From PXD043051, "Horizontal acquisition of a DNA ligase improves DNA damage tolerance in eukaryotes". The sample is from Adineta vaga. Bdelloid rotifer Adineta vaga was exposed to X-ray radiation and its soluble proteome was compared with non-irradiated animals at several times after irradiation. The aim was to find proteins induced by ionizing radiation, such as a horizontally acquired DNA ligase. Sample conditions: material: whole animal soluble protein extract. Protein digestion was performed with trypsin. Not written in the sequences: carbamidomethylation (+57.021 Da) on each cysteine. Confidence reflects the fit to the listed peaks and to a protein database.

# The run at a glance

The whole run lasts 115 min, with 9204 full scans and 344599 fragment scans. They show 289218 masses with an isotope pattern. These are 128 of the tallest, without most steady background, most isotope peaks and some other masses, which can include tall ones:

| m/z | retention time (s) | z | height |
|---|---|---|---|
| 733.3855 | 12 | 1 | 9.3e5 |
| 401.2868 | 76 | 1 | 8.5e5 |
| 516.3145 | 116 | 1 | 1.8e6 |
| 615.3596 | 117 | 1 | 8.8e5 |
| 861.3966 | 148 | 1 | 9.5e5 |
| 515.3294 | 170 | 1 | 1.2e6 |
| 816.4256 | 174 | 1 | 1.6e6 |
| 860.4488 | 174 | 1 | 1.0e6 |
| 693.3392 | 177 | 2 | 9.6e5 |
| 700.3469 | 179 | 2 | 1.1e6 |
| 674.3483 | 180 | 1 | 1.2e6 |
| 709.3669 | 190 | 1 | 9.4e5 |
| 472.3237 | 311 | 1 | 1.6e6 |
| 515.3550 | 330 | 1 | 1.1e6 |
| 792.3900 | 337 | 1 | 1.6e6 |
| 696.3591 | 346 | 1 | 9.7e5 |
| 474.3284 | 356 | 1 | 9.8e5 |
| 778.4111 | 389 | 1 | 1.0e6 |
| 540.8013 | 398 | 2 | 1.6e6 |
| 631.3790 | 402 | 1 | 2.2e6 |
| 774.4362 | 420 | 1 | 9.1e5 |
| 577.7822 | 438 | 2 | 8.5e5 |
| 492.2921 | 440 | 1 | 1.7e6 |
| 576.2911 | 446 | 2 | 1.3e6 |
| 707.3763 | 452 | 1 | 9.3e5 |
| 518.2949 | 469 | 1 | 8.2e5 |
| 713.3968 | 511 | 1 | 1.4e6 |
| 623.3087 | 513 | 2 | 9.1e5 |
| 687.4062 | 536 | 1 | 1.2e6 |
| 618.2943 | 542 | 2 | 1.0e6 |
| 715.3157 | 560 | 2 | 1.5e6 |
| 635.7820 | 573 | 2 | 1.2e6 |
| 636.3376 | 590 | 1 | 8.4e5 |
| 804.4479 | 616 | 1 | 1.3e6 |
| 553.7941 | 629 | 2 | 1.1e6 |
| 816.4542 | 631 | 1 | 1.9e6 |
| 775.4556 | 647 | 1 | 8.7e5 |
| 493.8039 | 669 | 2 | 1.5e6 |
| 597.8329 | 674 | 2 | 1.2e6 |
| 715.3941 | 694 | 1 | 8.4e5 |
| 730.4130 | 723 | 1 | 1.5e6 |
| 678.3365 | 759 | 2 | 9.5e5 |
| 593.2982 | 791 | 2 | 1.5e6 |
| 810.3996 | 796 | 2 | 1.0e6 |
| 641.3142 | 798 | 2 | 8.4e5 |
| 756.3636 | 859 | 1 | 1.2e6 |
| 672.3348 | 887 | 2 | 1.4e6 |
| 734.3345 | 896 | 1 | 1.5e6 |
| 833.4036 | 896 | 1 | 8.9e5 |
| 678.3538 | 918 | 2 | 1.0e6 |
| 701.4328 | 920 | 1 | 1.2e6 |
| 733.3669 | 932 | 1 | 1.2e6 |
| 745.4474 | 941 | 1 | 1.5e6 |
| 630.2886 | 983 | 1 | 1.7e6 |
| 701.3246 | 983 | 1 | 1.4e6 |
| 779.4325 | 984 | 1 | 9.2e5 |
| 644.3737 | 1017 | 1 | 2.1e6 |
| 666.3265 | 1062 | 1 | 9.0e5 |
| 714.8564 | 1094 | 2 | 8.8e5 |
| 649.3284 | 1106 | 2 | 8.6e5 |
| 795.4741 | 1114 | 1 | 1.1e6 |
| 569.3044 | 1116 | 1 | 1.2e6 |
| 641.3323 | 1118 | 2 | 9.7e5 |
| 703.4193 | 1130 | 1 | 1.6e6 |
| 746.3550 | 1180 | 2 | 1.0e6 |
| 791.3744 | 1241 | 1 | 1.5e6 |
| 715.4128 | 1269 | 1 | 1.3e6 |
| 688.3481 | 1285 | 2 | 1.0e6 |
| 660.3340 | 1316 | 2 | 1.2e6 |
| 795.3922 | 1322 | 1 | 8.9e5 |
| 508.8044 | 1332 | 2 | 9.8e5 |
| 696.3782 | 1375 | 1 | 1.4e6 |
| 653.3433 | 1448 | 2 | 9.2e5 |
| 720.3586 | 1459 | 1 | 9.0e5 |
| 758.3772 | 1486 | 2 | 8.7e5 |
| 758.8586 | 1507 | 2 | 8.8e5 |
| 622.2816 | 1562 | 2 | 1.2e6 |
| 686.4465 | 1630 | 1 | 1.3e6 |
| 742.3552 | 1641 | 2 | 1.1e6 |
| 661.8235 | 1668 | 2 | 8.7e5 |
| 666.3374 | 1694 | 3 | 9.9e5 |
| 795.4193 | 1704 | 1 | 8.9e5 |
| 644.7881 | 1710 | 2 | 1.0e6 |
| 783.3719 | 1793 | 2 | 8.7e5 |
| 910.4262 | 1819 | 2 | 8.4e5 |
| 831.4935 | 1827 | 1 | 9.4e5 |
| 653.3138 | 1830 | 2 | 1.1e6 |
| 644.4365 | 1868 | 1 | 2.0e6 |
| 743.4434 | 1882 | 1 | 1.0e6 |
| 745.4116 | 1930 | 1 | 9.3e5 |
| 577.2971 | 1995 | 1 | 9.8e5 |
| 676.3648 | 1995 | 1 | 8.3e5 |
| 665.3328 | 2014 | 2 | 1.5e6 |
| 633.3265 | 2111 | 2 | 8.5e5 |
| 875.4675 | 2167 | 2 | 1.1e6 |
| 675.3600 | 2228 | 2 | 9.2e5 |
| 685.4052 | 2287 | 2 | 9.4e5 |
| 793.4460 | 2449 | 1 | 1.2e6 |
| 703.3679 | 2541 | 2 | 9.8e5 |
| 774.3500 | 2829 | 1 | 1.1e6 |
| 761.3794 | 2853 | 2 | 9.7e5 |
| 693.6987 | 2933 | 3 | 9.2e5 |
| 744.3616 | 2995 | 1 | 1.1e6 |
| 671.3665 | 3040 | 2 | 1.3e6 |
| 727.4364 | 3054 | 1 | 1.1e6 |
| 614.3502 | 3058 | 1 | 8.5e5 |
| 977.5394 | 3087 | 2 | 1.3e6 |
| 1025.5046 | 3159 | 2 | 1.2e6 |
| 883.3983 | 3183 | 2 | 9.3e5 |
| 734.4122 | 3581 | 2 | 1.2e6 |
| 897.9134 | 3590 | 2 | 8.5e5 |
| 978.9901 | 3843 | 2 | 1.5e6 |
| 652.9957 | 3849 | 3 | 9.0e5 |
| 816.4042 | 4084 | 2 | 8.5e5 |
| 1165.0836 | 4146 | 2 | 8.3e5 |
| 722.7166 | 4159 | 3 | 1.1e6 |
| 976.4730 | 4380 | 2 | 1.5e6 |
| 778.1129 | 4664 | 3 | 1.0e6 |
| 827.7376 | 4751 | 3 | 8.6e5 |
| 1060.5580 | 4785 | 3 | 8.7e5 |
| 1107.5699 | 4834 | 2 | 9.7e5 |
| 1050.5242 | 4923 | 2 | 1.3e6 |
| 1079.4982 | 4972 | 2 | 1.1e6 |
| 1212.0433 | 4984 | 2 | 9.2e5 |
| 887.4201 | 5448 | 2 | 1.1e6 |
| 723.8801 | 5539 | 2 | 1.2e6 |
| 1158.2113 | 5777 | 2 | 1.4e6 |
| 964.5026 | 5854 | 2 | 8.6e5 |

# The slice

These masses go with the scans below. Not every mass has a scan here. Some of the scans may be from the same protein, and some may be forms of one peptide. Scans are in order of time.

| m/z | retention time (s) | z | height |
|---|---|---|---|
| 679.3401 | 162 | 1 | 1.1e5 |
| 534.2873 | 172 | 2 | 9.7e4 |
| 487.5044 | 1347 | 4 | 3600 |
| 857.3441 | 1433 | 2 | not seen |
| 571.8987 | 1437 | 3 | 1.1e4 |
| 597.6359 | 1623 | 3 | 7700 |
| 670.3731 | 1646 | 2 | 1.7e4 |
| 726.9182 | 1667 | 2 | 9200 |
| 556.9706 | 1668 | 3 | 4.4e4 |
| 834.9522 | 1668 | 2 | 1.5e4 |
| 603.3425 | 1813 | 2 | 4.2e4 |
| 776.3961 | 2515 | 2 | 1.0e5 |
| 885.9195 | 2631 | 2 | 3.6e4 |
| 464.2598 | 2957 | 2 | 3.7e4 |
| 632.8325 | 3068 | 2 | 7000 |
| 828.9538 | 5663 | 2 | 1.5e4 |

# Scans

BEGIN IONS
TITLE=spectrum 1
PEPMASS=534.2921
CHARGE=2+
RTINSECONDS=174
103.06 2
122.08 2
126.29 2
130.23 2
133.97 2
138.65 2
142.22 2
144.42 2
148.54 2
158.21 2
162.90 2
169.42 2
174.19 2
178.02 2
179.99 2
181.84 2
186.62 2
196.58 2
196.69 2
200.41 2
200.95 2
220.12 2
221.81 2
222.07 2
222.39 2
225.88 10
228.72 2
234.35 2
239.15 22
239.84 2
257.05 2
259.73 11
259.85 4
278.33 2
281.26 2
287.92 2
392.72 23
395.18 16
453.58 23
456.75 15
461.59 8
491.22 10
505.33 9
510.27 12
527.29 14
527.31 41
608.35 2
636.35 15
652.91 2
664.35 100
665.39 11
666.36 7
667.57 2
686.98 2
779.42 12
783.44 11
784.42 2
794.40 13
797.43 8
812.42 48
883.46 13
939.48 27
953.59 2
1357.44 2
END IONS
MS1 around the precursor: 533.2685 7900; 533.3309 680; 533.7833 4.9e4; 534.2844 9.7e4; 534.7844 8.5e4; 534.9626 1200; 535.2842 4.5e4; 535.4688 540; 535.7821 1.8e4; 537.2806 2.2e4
What each peak is: no ion series assigned
Suggested sequence: no peptide assigned

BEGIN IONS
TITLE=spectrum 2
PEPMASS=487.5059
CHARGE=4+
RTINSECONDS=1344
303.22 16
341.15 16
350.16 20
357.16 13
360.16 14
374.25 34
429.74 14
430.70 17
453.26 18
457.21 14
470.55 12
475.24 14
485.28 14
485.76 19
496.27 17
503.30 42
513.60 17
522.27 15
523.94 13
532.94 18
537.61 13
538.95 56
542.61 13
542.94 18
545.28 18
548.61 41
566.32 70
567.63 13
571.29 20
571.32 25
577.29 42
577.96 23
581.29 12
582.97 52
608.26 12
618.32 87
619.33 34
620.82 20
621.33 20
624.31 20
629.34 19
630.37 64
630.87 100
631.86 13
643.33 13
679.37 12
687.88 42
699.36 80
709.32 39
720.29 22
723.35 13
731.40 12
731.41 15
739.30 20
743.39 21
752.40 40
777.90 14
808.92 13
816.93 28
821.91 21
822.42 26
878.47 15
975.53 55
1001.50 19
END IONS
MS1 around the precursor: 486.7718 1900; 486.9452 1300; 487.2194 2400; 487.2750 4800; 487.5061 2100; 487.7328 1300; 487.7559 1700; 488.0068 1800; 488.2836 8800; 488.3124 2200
What each peak is:
303.22 y(2)
374.25 y(3)
503.30 y(4)
618.32 y(5)
731.40 y(6)
878.47 y(7)
975.53 y(8)
566.32 y(9)^2
630.37 y(10)^2
687.88 y(11)^2
752.40 y(12)^2
816.93 y(13)^2
582.97 y(14)^3
485.28 y(4)-18
679.37 y(11)-17^2
743.39 y(12)-18^2
630.87 y(10)^2 M+1
Suggested sequence: SLNEEDKRPFIDEAKR
Estimated confidence: 99%
Protein: HMG box domain-containing protein (EDS130_LOCUS8725, A0A813Y7V2, Adineta ricciae)

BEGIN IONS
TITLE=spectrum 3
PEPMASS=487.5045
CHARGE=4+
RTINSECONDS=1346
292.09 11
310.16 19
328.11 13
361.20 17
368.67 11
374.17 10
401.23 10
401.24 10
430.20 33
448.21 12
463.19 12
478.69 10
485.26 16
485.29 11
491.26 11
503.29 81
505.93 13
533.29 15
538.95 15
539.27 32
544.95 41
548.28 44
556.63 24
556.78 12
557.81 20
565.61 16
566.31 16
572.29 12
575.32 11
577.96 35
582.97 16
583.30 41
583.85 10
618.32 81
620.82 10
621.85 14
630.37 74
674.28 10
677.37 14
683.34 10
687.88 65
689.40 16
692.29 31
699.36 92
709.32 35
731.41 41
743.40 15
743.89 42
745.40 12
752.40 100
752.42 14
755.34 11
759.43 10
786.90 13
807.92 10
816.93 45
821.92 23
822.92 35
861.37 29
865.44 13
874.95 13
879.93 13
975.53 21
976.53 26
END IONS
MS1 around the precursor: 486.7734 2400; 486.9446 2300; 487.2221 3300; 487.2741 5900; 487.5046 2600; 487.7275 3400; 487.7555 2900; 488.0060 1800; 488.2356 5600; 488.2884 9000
Same precursor as scan 2 and at about the same time. Recurring here: scan 2's y(6), y(8), y(9)^2, y(10)^2, y(11)^2, y(12)^2, y(13)^2 and y(14)^3.
What each peak is:
503.29 y(4)
618.32 y(5)
731.41 y(6)
975.53 y(8)
566.31 y(9)^2
630.37 y(10)^2
687.88 y(11)^2
752.40 y(12)^2
816.93 y(13)^2
544.95 y(13)^3
582.97 y(14)^3
557.81 y(9)-17^2
621.85 y(10)-17^2
743.40 y(12)-18^2
743.89 y(12)-17^2
807.92 y(13)-18^2
976.53 y(8) M+1
Suggested sequence: SLNEEDKRPFIDEAKR
Estimated confidence: 99%
Protein: HMG box domain-containing protein (EDS130_LOCUS8725, A0A813Y7V2, Adineta ricciae)

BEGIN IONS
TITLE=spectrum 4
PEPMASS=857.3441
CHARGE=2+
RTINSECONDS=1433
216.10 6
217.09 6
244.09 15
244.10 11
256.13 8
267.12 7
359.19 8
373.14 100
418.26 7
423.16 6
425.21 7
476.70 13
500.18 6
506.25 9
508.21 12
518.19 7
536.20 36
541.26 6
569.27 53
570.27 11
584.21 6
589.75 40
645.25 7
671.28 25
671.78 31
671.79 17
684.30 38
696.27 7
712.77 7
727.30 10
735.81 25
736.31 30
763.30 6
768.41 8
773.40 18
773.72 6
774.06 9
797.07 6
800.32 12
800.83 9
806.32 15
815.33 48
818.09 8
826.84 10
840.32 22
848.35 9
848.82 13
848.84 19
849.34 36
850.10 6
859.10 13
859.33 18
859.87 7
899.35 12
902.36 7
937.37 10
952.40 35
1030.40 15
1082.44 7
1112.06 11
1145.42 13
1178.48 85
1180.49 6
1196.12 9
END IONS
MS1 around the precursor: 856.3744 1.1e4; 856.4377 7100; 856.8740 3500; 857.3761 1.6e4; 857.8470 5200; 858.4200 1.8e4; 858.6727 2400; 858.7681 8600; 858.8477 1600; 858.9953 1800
What each peak is:
425.21 y(3)
569.27 y(5)
684.30 y(6)
815.33 y(7)
952.40 y(8)
476.70 y(8)^2
1178.48 y(10)
589.75 y(10)^2
671.28 y(11)^2
735.81 y(12)^2
800.32 y(13)^2
244.09 b(2)
373.14 b(3)
536.20 b(4)
899.35 b(7)
1030.40 b(8)
1145.42 b(9)
645.25 b(11)^2
727.30 y(12)-17^2
518.19 b(4)-18
216.10 a(2)
848.35 prec-18^2
848.84 prec-17^2
671.78 y(11)^2 M+1
736.31 y(12)^2 M+1
849.34 prec-17^2 M+1
Suggested sequence: NEEYPEHMDGSYSR
Estimated confidence: 99%
Protein: Fe2OG dioxygenase domain-containing protein (XAT740_LOCUS29929, A0A815FBH2, Adineta ricciae)

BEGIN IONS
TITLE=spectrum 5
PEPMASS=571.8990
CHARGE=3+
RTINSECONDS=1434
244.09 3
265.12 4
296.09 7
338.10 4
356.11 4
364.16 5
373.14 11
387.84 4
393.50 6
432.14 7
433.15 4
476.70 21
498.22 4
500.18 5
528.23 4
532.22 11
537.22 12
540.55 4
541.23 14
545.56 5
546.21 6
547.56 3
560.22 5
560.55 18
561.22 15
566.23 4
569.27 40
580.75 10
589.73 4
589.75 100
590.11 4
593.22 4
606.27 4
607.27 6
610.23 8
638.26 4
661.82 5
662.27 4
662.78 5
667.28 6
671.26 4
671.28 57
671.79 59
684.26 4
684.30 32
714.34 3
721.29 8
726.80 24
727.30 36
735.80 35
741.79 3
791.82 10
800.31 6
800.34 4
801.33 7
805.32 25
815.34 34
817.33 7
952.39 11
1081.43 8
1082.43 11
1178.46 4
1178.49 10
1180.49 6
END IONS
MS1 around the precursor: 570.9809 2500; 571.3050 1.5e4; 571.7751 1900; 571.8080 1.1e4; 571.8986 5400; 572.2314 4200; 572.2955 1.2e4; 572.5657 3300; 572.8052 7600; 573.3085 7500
The same neutral mass as scan 4, in a different charge state and at about the same time. Shared peaks include that scan's y(7), y(8), y(8)^2, y(10), y(10)^2, y(11)^2, y(12)^2 and y(13)^2.
What each peak is:
569.27 y(5)
684.30 y(6)
815.34 y(7)
952.39 y(8)
476.70 y(8)^2
1081.43 y(9)
541.23 y(9)^2
1178.49 y(10)
589.75 y(10)^2
671.28 y(11)^2
735.80 y(12)^2
800.31 y(13)^2
244.09 b(2)
373.14 b(3)
667.28 y(6)-17
532.22 y(9)-18^2
580.75 y(10)-18^2
662.27 y(11)-18^2
662.78 y(11)-17^2
726.80 y(12)-18^2
727.30 y(12)-17^2
791.82 y(13)-17^2
356.11 b(3)-17
566.23 prec-17^3
610.23 internal PEHMD
671.79 y(11)^2 M+1
Suggested sequence: NEEYPEHMDGSYSR
Estimated confidence: 99%
Protein: Fe2OG dioxygenase domain-containing protein (XAT740_LOCUS29929, A0A815FBH2, Adineta ricciae)

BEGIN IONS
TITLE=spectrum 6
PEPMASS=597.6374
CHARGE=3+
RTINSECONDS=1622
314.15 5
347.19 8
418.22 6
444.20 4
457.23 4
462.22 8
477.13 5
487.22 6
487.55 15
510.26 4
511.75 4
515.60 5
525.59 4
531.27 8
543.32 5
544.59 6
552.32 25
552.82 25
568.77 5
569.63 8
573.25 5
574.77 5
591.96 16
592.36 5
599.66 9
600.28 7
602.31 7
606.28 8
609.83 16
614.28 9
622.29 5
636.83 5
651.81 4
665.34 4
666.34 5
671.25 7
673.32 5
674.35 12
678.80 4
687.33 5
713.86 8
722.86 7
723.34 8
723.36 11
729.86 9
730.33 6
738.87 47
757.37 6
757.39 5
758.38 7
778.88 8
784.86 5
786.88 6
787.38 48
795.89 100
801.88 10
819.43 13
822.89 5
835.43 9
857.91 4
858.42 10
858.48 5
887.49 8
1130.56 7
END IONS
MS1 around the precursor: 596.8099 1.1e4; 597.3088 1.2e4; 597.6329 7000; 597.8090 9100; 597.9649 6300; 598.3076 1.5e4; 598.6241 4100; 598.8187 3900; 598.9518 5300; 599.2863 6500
Compared with scan 3, this peptide measures about 156.10 Da lighter. Shifted by that mass, divided by the ion's charge: that scan's y(4) to 347.19 (y(3) here), y(5) to 462.22 (y(4) here), y(8) to 819.43 (y(7) here), y(10)^2 to 552.32 (y(9)^2 here), y(11)^2 to 609.83 (y(10)^2 here).
What each peak is:
347.19 y(3)
462.22 y(4)
819.43 y(7)
552.32 y(9)^2
609.83 y(10)^2
674.35 y(11)^2
738.87 y(12)^2
795.89 y(13)^2
444.20 b(4)
573.25 b(5)
665.34 b(11)^2
722.86 b(12)^2
787.38 b(13)^2
822.89 b(14)^2
543.32 y(9)-18^2
729.86 y(12)-18^2
786.88 y(13)-18^2
671.25 b(6)-17
600.28 b(10)-17^2
713.86 b(12)-18^2
778.88 b(13)-17^2
591.96 prec-17^3
673.32 internal PFIDEA
552.82 y(9)^2 M+1
723.36 b(12)^2 M+1
Suggested sequence: SLNEEDKRPFIDEAK
Estimated confidence: 99%
Protein: HMG box domain-containing protein (EDS130_LOCUS8725, A0A813Y7V2, Adineta ricciae)

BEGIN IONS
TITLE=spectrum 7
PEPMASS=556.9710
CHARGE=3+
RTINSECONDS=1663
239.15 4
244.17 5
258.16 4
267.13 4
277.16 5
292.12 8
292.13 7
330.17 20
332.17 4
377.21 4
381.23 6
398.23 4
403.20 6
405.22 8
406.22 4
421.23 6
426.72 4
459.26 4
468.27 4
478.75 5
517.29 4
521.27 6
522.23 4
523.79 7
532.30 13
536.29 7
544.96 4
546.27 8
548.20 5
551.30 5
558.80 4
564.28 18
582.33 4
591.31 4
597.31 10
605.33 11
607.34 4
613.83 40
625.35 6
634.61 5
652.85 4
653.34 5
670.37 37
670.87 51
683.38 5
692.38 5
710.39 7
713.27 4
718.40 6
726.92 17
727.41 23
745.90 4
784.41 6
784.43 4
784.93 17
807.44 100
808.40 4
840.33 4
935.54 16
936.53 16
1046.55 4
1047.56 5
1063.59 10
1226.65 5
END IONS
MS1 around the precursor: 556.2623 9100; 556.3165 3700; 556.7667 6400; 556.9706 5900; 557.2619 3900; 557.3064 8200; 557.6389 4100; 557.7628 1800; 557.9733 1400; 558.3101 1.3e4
What each peak is:
244.17 y(2)
381.23 y(3)
597.31 y(5)
710.39 y(6)
807.44 y(7)
935.54 y(8)
468.27 y(8)^2
1063.59 y(9)
532.30 y(9)^2
1226.65 y(10)
613.83 y(10)^2
670.37 y(11)^2
726.92 y(12)^2
784.43 y(13)^2
330.17 b(3)
692.38 y(6)-18
459.26 y(8)-18^2
523.79 y(9)-17^2
605.33 y(10)-17^2
718.40 y(12)-17^2
551.30 prec-17^3
277.16 internal LY
292.13 internal YQ
564.28 internal PLESH
670.87 y(11)^2 M+1
727.41 y(12)^2 M+1
936.53 y(8) M+1
Suggested sequence: TDILYQKPLESHPK
Estimated confidence: 99%
Protein: Fe2OG dioxygenase domain-containing protein (XAT740_LOCUS29929, A0A815FBH2, Adineta ricciae)

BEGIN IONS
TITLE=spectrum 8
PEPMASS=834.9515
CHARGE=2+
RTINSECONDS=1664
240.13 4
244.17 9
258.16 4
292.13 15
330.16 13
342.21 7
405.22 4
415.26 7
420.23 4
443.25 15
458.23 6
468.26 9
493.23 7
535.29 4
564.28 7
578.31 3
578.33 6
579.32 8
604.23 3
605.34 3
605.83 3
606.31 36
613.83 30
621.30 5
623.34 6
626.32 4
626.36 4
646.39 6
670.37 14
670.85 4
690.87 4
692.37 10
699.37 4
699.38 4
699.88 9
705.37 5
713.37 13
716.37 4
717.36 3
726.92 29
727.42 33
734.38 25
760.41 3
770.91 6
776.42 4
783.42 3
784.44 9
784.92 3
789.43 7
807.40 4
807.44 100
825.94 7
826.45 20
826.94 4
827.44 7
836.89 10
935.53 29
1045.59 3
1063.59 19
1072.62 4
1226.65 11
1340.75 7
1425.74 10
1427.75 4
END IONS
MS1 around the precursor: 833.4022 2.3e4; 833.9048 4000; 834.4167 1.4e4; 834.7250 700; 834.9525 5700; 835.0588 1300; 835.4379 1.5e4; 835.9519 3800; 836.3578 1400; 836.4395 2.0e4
The same neutral mass as scan 7, at another charge and at about the same time. Recurring here: scan 7's y(7), y(8), y(9), y(10), y(10)^2, y(11)^2, y(12)^2 and y(13)^2.
What each peak is:
244.17 y(2)
468.26 y(4)
807.44 y(7)
935.53 y(8)
1063.59 y(9)
1226.65 y(10)
613.83 y(10)^2
670.37 y(11)^2
726.92 y(12)^2
784.44 y(13)^2
330.16 b(3)
443.25 b(4)
606.31 b(5)
734.38 b(6)
1072.62 b(9)
1425.74 b(12)
713.37 b(12)^2
692.37 y(6)-18
789.43 y(7)-18
1045.59 y(9)-18
716.37 b(6)-18
415.26 a(4)
825.94 prec-18^2
826.45 prec-17^2
292.13 internal YQ
342.21 internal DIL
420.23 internal YQK
727.42 y(12)^2 M+1
Suggested sequence: TDILYQKPLESHPK
Estimated confidence: 99%
Protein: Fe2OG dioxygenase domain-containing protein (XAT740_LOCUS29929, A0A815FBH2, Adineta ricciae)

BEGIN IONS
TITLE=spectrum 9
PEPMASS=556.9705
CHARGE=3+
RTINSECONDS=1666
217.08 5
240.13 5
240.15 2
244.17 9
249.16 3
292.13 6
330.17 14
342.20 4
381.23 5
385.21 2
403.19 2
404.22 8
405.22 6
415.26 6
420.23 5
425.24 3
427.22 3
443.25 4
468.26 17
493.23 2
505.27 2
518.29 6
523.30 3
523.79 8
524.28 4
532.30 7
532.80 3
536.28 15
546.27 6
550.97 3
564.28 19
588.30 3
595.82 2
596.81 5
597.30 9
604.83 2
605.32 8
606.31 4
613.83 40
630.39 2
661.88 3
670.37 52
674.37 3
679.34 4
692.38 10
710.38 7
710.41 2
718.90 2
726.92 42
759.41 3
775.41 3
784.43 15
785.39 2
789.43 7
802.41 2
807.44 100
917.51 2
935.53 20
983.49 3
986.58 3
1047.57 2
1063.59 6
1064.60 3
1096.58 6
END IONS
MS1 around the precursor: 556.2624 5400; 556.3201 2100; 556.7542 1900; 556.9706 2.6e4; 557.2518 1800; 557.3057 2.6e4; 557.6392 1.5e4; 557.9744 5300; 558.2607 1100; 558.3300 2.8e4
The same neutral mass as scan 8, at another charge and at about the same time. Shared peaks include that scan's y(2), y(7), y(8), y(9), y(10)^2, y(11)^2, y(12)^2 and y(13)^2.
What each peak is:
244.17 y(2)
381.23 y(3)
597.30 y(5)
710.38 y(6)
807.44 y(7)
404.22 y(7)^2
935.53 y(8)
1063.59 y(9)
532.30 y(9)^2
613.83 y(10)^2
670.37 y(11)^2
726.92 y(12)^2
784.43 y(13)^2
217.08 b(2)
330.17 b(3)
443.25 b(4)
606.31 b(5)
692.38 y(6)-18
789.43 y(7)-18
917.51 y(8)-18
523.30 y(9)-18^2
604.83 y(10)-18^2
605.32 y(10)-17^2
425.24 b(4)-18
588.30 b(5)-18
415.26 a(4)
550.97 prec-18^3
292.13 internal YQ
342.20 internal DIL
405.22 internal LYQ
420.23 internal YQK
427.22 internal PLES
505.27 internal DILY
564.28 internal PLESH
Suggested sequence: TDILYQKPLESHPK
Estimated confidence: 99%
Protein: Fe2OG dioxygenase domain-containing protein (XAT740_LOCUS29929, A0A815FBH2, Adineta ricciae)

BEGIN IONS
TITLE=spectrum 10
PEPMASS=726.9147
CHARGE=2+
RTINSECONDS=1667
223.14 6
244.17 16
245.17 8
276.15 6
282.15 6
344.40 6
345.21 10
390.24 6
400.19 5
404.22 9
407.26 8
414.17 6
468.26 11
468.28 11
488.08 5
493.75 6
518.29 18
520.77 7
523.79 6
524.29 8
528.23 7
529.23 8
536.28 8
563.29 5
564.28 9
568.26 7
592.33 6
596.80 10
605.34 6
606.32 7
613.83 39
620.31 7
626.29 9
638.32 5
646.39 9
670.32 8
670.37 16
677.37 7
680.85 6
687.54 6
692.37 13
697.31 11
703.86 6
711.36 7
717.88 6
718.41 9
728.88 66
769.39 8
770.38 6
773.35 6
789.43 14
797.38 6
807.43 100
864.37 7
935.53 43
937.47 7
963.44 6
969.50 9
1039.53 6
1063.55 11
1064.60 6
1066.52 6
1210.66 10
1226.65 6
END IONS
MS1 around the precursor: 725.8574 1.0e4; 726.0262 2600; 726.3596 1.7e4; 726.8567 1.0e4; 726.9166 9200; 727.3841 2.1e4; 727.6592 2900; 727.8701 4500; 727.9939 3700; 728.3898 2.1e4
Compared with scan 8, this peptide measures about 216.07 Da lighter. The two peak together, so the shorter may have broken off the longer in the ion source. Recurring here: that scan's y(2), y(4), y(7), y(8), y(10), y(10)^2 and y(11)^2. Moved by the same mass, divided by the ion's charge: scan 8's b(5) to 390.24 (b(3) here), b(12)^2 to 605.34 (b(10)^2 here).
What each peak is:
244.17 y(2)
468.26 y(4)
807.43 y(7)
404.22 y(7)^2
935.53 y(8)
1226.65 y(10)
613.83 y(10)^2
670.37 y(11)^2
390.24 b(3)
646.39 b(5)
605.34 b(10)^2
692.37 y(6)-18
789.43 y(7)-18
523.79 y(9)-17^2
718.41 prec-17^2
468.28 internal KPLE
564.28 internal PLESH
Suggested sequence: ILYQKPLESHPK
Estimated confidence: 99%
Protein: Fe2OG dioxygenase domain-containing protein (XAT740_LOCUS29929, A0A815FBH2, Adineta ricciae)

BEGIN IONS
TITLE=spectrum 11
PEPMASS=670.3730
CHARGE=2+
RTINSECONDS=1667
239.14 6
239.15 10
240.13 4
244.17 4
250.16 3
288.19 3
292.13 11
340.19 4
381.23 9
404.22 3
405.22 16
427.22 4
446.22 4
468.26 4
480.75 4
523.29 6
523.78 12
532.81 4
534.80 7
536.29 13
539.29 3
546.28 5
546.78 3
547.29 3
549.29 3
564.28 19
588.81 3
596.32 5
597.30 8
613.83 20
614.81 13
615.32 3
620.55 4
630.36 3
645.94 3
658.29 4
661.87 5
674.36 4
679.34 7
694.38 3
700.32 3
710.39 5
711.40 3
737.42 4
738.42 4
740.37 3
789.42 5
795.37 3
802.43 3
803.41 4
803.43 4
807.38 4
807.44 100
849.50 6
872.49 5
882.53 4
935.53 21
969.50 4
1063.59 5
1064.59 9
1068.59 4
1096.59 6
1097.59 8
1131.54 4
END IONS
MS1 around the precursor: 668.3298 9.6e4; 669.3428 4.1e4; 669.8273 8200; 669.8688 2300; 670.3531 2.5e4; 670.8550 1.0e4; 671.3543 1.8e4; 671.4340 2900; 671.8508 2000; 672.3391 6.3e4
Compared with scan 10, this peptide measures about 113.08 Da lighter. Recurring here: scan 10's y(2), y(4), y(7), y(7)^2, y(8) and y(10)^2.
What each peak is:
244.17 y(2)
381.23 y(3)
468.26 y(4)
597.30 y(5)
710.39 y(6)
807.44 y(7)
404.22 y(7)^2
935.53 y(8)
1063.59 y(9)
613.83 y(10)^2
405.22 b(3)
630.36 b(5)
872.49 b(7)
1096.59 b(9)
789.42 y(7)-18
523.29 y(9)-18^2
523.78 y(9)-17^2
588.81 b(10)-17^2
1068.59 a(9)
661.87 prec-17^2
292.13 internal YQ
340.19 internal PLE
427.22 internal PLES
564.28 internal PLESH
Suggested sequence: LYQKPLESHPK
Estimated confidence: 99%
Protein: Fe2OG dioxygenase domain-containing protein (XAT740_LOCUS29929, A0A815FBH2, Adineta ricciae)

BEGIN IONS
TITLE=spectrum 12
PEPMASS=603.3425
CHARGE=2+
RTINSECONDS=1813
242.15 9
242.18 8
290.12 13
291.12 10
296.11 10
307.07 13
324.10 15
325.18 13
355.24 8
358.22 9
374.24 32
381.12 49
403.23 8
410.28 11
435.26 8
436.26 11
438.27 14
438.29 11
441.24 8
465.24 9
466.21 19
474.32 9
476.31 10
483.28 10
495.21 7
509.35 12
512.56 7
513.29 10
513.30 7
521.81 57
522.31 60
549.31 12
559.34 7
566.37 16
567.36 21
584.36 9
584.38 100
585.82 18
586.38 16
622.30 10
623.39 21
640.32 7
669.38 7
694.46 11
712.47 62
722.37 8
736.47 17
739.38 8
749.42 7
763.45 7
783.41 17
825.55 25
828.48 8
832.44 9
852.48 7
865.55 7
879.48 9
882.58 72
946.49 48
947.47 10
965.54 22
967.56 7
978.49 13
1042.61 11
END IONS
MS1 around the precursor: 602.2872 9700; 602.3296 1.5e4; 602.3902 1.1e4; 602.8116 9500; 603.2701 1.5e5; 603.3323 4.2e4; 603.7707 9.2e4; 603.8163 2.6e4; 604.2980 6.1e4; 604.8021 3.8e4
What each peak is:
374.24 y(3)
584.38 y(5)
712.47 y(6)
825.55 y(7)
882.58 y(8)
1042.61 y(9)
521.81 y(9)^2
324.10 b(2)
381.12 b(3)
622.30 b(5)
832.44 b(7)
946.49 b(8)
865.55 y(8)-17
513.29 y(9)-17^2
465.24 b(8)-17^2
296.11 a(2)
438.27 internal PINI
Suggested sequence: YCGLKPINIK
Estimated confidence: 99%
Protein: Uncharacterized protein (EDS130_LOCUS1542, A0A815ASS8, Adineta ricciae)

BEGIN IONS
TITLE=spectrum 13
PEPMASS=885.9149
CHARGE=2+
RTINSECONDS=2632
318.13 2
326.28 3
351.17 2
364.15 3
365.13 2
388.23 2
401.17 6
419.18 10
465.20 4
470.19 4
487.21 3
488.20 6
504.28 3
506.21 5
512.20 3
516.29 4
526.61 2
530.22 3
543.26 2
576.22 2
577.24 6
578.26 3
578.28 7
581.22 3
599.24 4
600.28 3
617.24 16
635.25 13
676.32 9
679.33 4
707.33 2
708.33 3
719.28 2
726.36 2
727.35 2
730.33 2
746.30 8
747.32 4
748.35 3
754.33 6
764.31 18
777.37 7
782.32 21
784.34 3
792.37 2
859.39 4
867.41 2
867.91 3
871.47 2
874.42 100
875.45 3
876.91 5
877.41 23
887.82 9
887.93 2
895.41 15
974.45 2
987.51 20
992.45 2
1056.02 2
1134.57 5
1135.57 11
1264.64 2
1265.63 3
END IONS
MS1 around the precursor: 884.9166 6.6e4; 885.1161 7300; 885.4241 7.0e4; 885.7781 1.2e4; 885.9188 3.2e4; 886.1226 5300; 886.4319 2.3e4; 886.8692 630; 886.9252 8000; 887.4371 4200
What each peak is: no ion series assigned
Suggested sequence: unknown

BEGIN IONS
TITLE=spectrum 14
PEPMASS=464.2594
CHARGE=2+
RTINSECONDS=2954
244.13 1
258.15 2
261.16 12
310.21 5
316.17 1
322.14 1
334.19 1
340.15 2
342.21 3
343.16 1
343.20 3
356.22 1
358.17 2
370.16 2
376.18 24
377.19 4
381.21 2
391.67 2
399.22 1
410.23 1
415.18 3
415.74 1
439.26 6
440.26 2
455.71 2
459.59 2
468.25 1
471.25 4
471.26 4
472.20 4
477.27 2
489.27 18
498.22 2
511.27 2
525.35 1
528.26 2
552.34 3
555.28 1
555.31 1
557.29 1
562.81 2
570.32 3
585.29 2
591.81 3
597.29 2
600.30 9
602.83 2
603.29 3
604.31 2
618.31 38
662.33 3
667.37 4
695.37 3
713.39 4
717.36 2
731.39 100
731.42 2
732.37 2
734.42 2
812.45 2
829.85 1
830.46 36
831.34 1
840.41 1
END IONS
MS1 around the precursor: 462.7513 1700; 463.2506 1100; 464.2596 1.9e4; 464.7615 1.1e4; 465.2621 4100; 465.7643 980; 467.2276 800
What each peak is:
376.18 y(3)
489.27 y(4)
618.31 y(5)
731.39 y(6)
310.21 b(3)
439.26 b(4)
552.34 b(5)
244.13 y(2)-18
358.17 y(3)-18
471.26 y(4)-18
600.30 y(5)-18
713.39 y(6)-18
356.22 internal IEI
472.20 internal EIND
Suggested sequence: VPIEINDK
Estimated confidence: 70%
Other possibilities: PVIEINDK 20%
Protein: Uncharacterized protein (IZO911_LOCUS39924, A0A819JKT0, Adineta steineri), if the peptide is right

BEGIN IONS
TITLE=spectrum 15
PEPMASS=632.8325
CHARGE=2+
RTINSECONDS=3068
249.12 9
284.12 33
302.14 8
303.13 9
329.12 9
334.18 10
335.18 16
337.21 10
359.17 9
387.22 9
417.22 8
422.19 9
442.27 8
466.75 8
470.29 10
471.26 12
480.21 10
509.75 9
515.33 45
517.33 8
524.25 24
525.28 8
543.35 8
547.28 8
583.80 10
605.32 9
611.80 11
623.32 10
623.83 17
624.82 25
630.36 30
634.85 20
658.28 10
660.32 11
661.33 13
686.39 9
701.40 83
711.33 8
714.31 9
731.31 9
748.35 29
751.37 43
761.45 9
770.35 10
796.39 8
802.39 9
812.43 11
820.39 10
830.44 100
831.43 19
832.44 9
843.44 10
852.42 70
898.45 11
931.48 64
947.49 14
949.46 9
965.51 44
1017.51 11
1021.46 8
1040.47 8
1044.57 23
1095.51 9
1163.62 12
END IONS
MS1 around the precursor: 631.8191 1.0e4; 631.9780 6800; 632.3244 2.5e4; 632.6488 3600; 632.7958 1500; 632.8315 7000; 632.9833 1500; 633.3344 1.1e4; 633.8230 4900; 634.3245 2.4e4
What each peak is:
515.33 y(4)
630.36 y(5)
701.40 y(6)
830.44 y(7)
931.48 y(8)
1044.57 y(9)
334.18 b(3)
812.43 y(7)-18
417.22 b(4)-18
623.83 prec-18^2
Suggested sequence: GYLTEADINIR
Estimated confidence: 99%
Protein: Suppressor of Ty 6 homolog (EDS130_LOCUS1378, A0A813NDW1, Adineta ricciae)
Likely co-fragmented peptide: DSVLTNLGYER, 2+, precursor 633.83. Ions: b(3) 302.14, y(4) 524.25, y(6) 751.37, y(7) 852.42, y(8) 965.51

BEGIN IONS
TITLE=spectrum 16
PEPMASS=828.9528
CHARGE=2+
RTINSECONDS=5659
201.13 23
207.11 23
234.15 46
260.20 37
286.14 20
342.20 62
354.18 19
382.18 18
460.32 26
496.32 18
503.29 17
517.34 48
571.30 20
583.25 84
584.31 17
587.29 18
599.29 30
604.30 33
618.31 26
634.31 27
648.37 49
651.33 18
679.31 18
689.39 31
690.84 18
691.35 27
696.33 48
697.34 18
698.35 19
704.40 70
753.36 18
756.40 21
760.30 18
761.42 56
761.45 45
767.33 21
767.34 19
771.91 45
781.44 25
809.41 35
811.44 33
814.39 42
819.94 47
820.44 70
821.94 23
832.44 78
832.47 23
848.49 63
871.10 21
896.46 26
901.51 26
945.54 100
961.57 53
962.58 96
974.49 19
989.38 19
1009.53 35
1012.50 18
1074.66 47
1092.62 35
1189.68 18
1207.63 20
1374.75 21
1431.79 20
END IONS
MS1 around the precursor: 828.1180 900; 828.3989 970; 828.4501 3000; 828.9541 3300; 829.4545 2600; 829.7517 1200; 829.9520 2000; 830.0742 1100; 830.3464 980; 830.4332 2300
What each peak is: no ion series assigned
Suggested sequence: unidentified

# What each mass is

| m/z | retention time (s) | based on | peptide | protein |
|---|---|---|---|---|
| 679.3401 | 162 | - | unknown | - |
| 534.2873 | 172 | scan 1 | unknown | - |
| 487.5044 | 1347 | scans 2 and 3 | SLNEEDKRPFIDEAKR | HMG box domain-containing protein (A0A813Y7V2) |
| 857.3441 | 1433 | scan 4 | NEEYPEHMDGSYSR | Fe2OG dioxygenase domain-containing protein (A0A815FBH2) |
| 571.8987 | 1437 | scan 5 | NEEYPEHMDGSYSR | Fe2OG dioxygenase domain-containing protein (A0A815FBH2) |
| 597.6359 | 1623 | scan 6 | SLNEEDKRPFIDEAK | HMG box domain-containing protein (A0A813Y7V2) |
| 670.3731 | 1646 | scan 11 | LYQKPLESHPK | Fe2OG dioxygenase domain-containing protein (A0A815FBH2) |
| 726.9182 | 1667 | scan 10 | ILYQKPLESHPK | Fe2OG dioxygenase domain-containing protein (A0A815FBH2) |
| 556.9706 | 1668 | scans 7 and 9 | TDILYQKPLESHPK | Fe2OG dioxygenase domain-containing protein (A0A815FBH2) |
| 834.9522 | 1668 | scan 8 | TDILYQKPLESHPK | Fe2OG dioxygenase domain-containing protein (A0A815FBH2) |
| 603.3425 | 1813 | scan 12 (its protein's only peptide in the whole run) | YCGLKPINIK | Uncharacterized protein (A0A815ASS8) (rests on one peptide) |
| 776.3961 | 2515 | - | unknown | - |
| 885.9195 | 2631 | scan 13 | unknown | - |
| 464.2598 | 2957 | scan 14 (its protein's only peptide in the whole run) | VPIEINDK (uncertain) | Uncharacterized protein (A0A819JKT0), if the peptide is right (rests on one peptide) |
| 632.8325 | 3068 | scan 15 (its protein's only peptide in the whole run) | GYLTEADINIR | Suppressor of Ty 6 homolog (A0A813NDW1) (rests on one peptide) |
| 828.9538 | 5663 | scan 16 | unknown | - |

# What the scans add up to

- Scans 2, 3 and 6: 2 peptides of HMG box domain-containing protein (EDS130_LOCUS8725, A0A813Y7V2, Adineta ricciae). These scans cover residues 236-251 of its 439 residues.
- Scans 4, 5, 7, 8, 9, 10 and 11: 4 peptides of Fe2OG dioxygenase domain-containing protein (XAT740_LOCUS29929, A0A815FBH2, Adineta ricciae). These scans cover residues 120-133 and 221-234 of its 267 residues.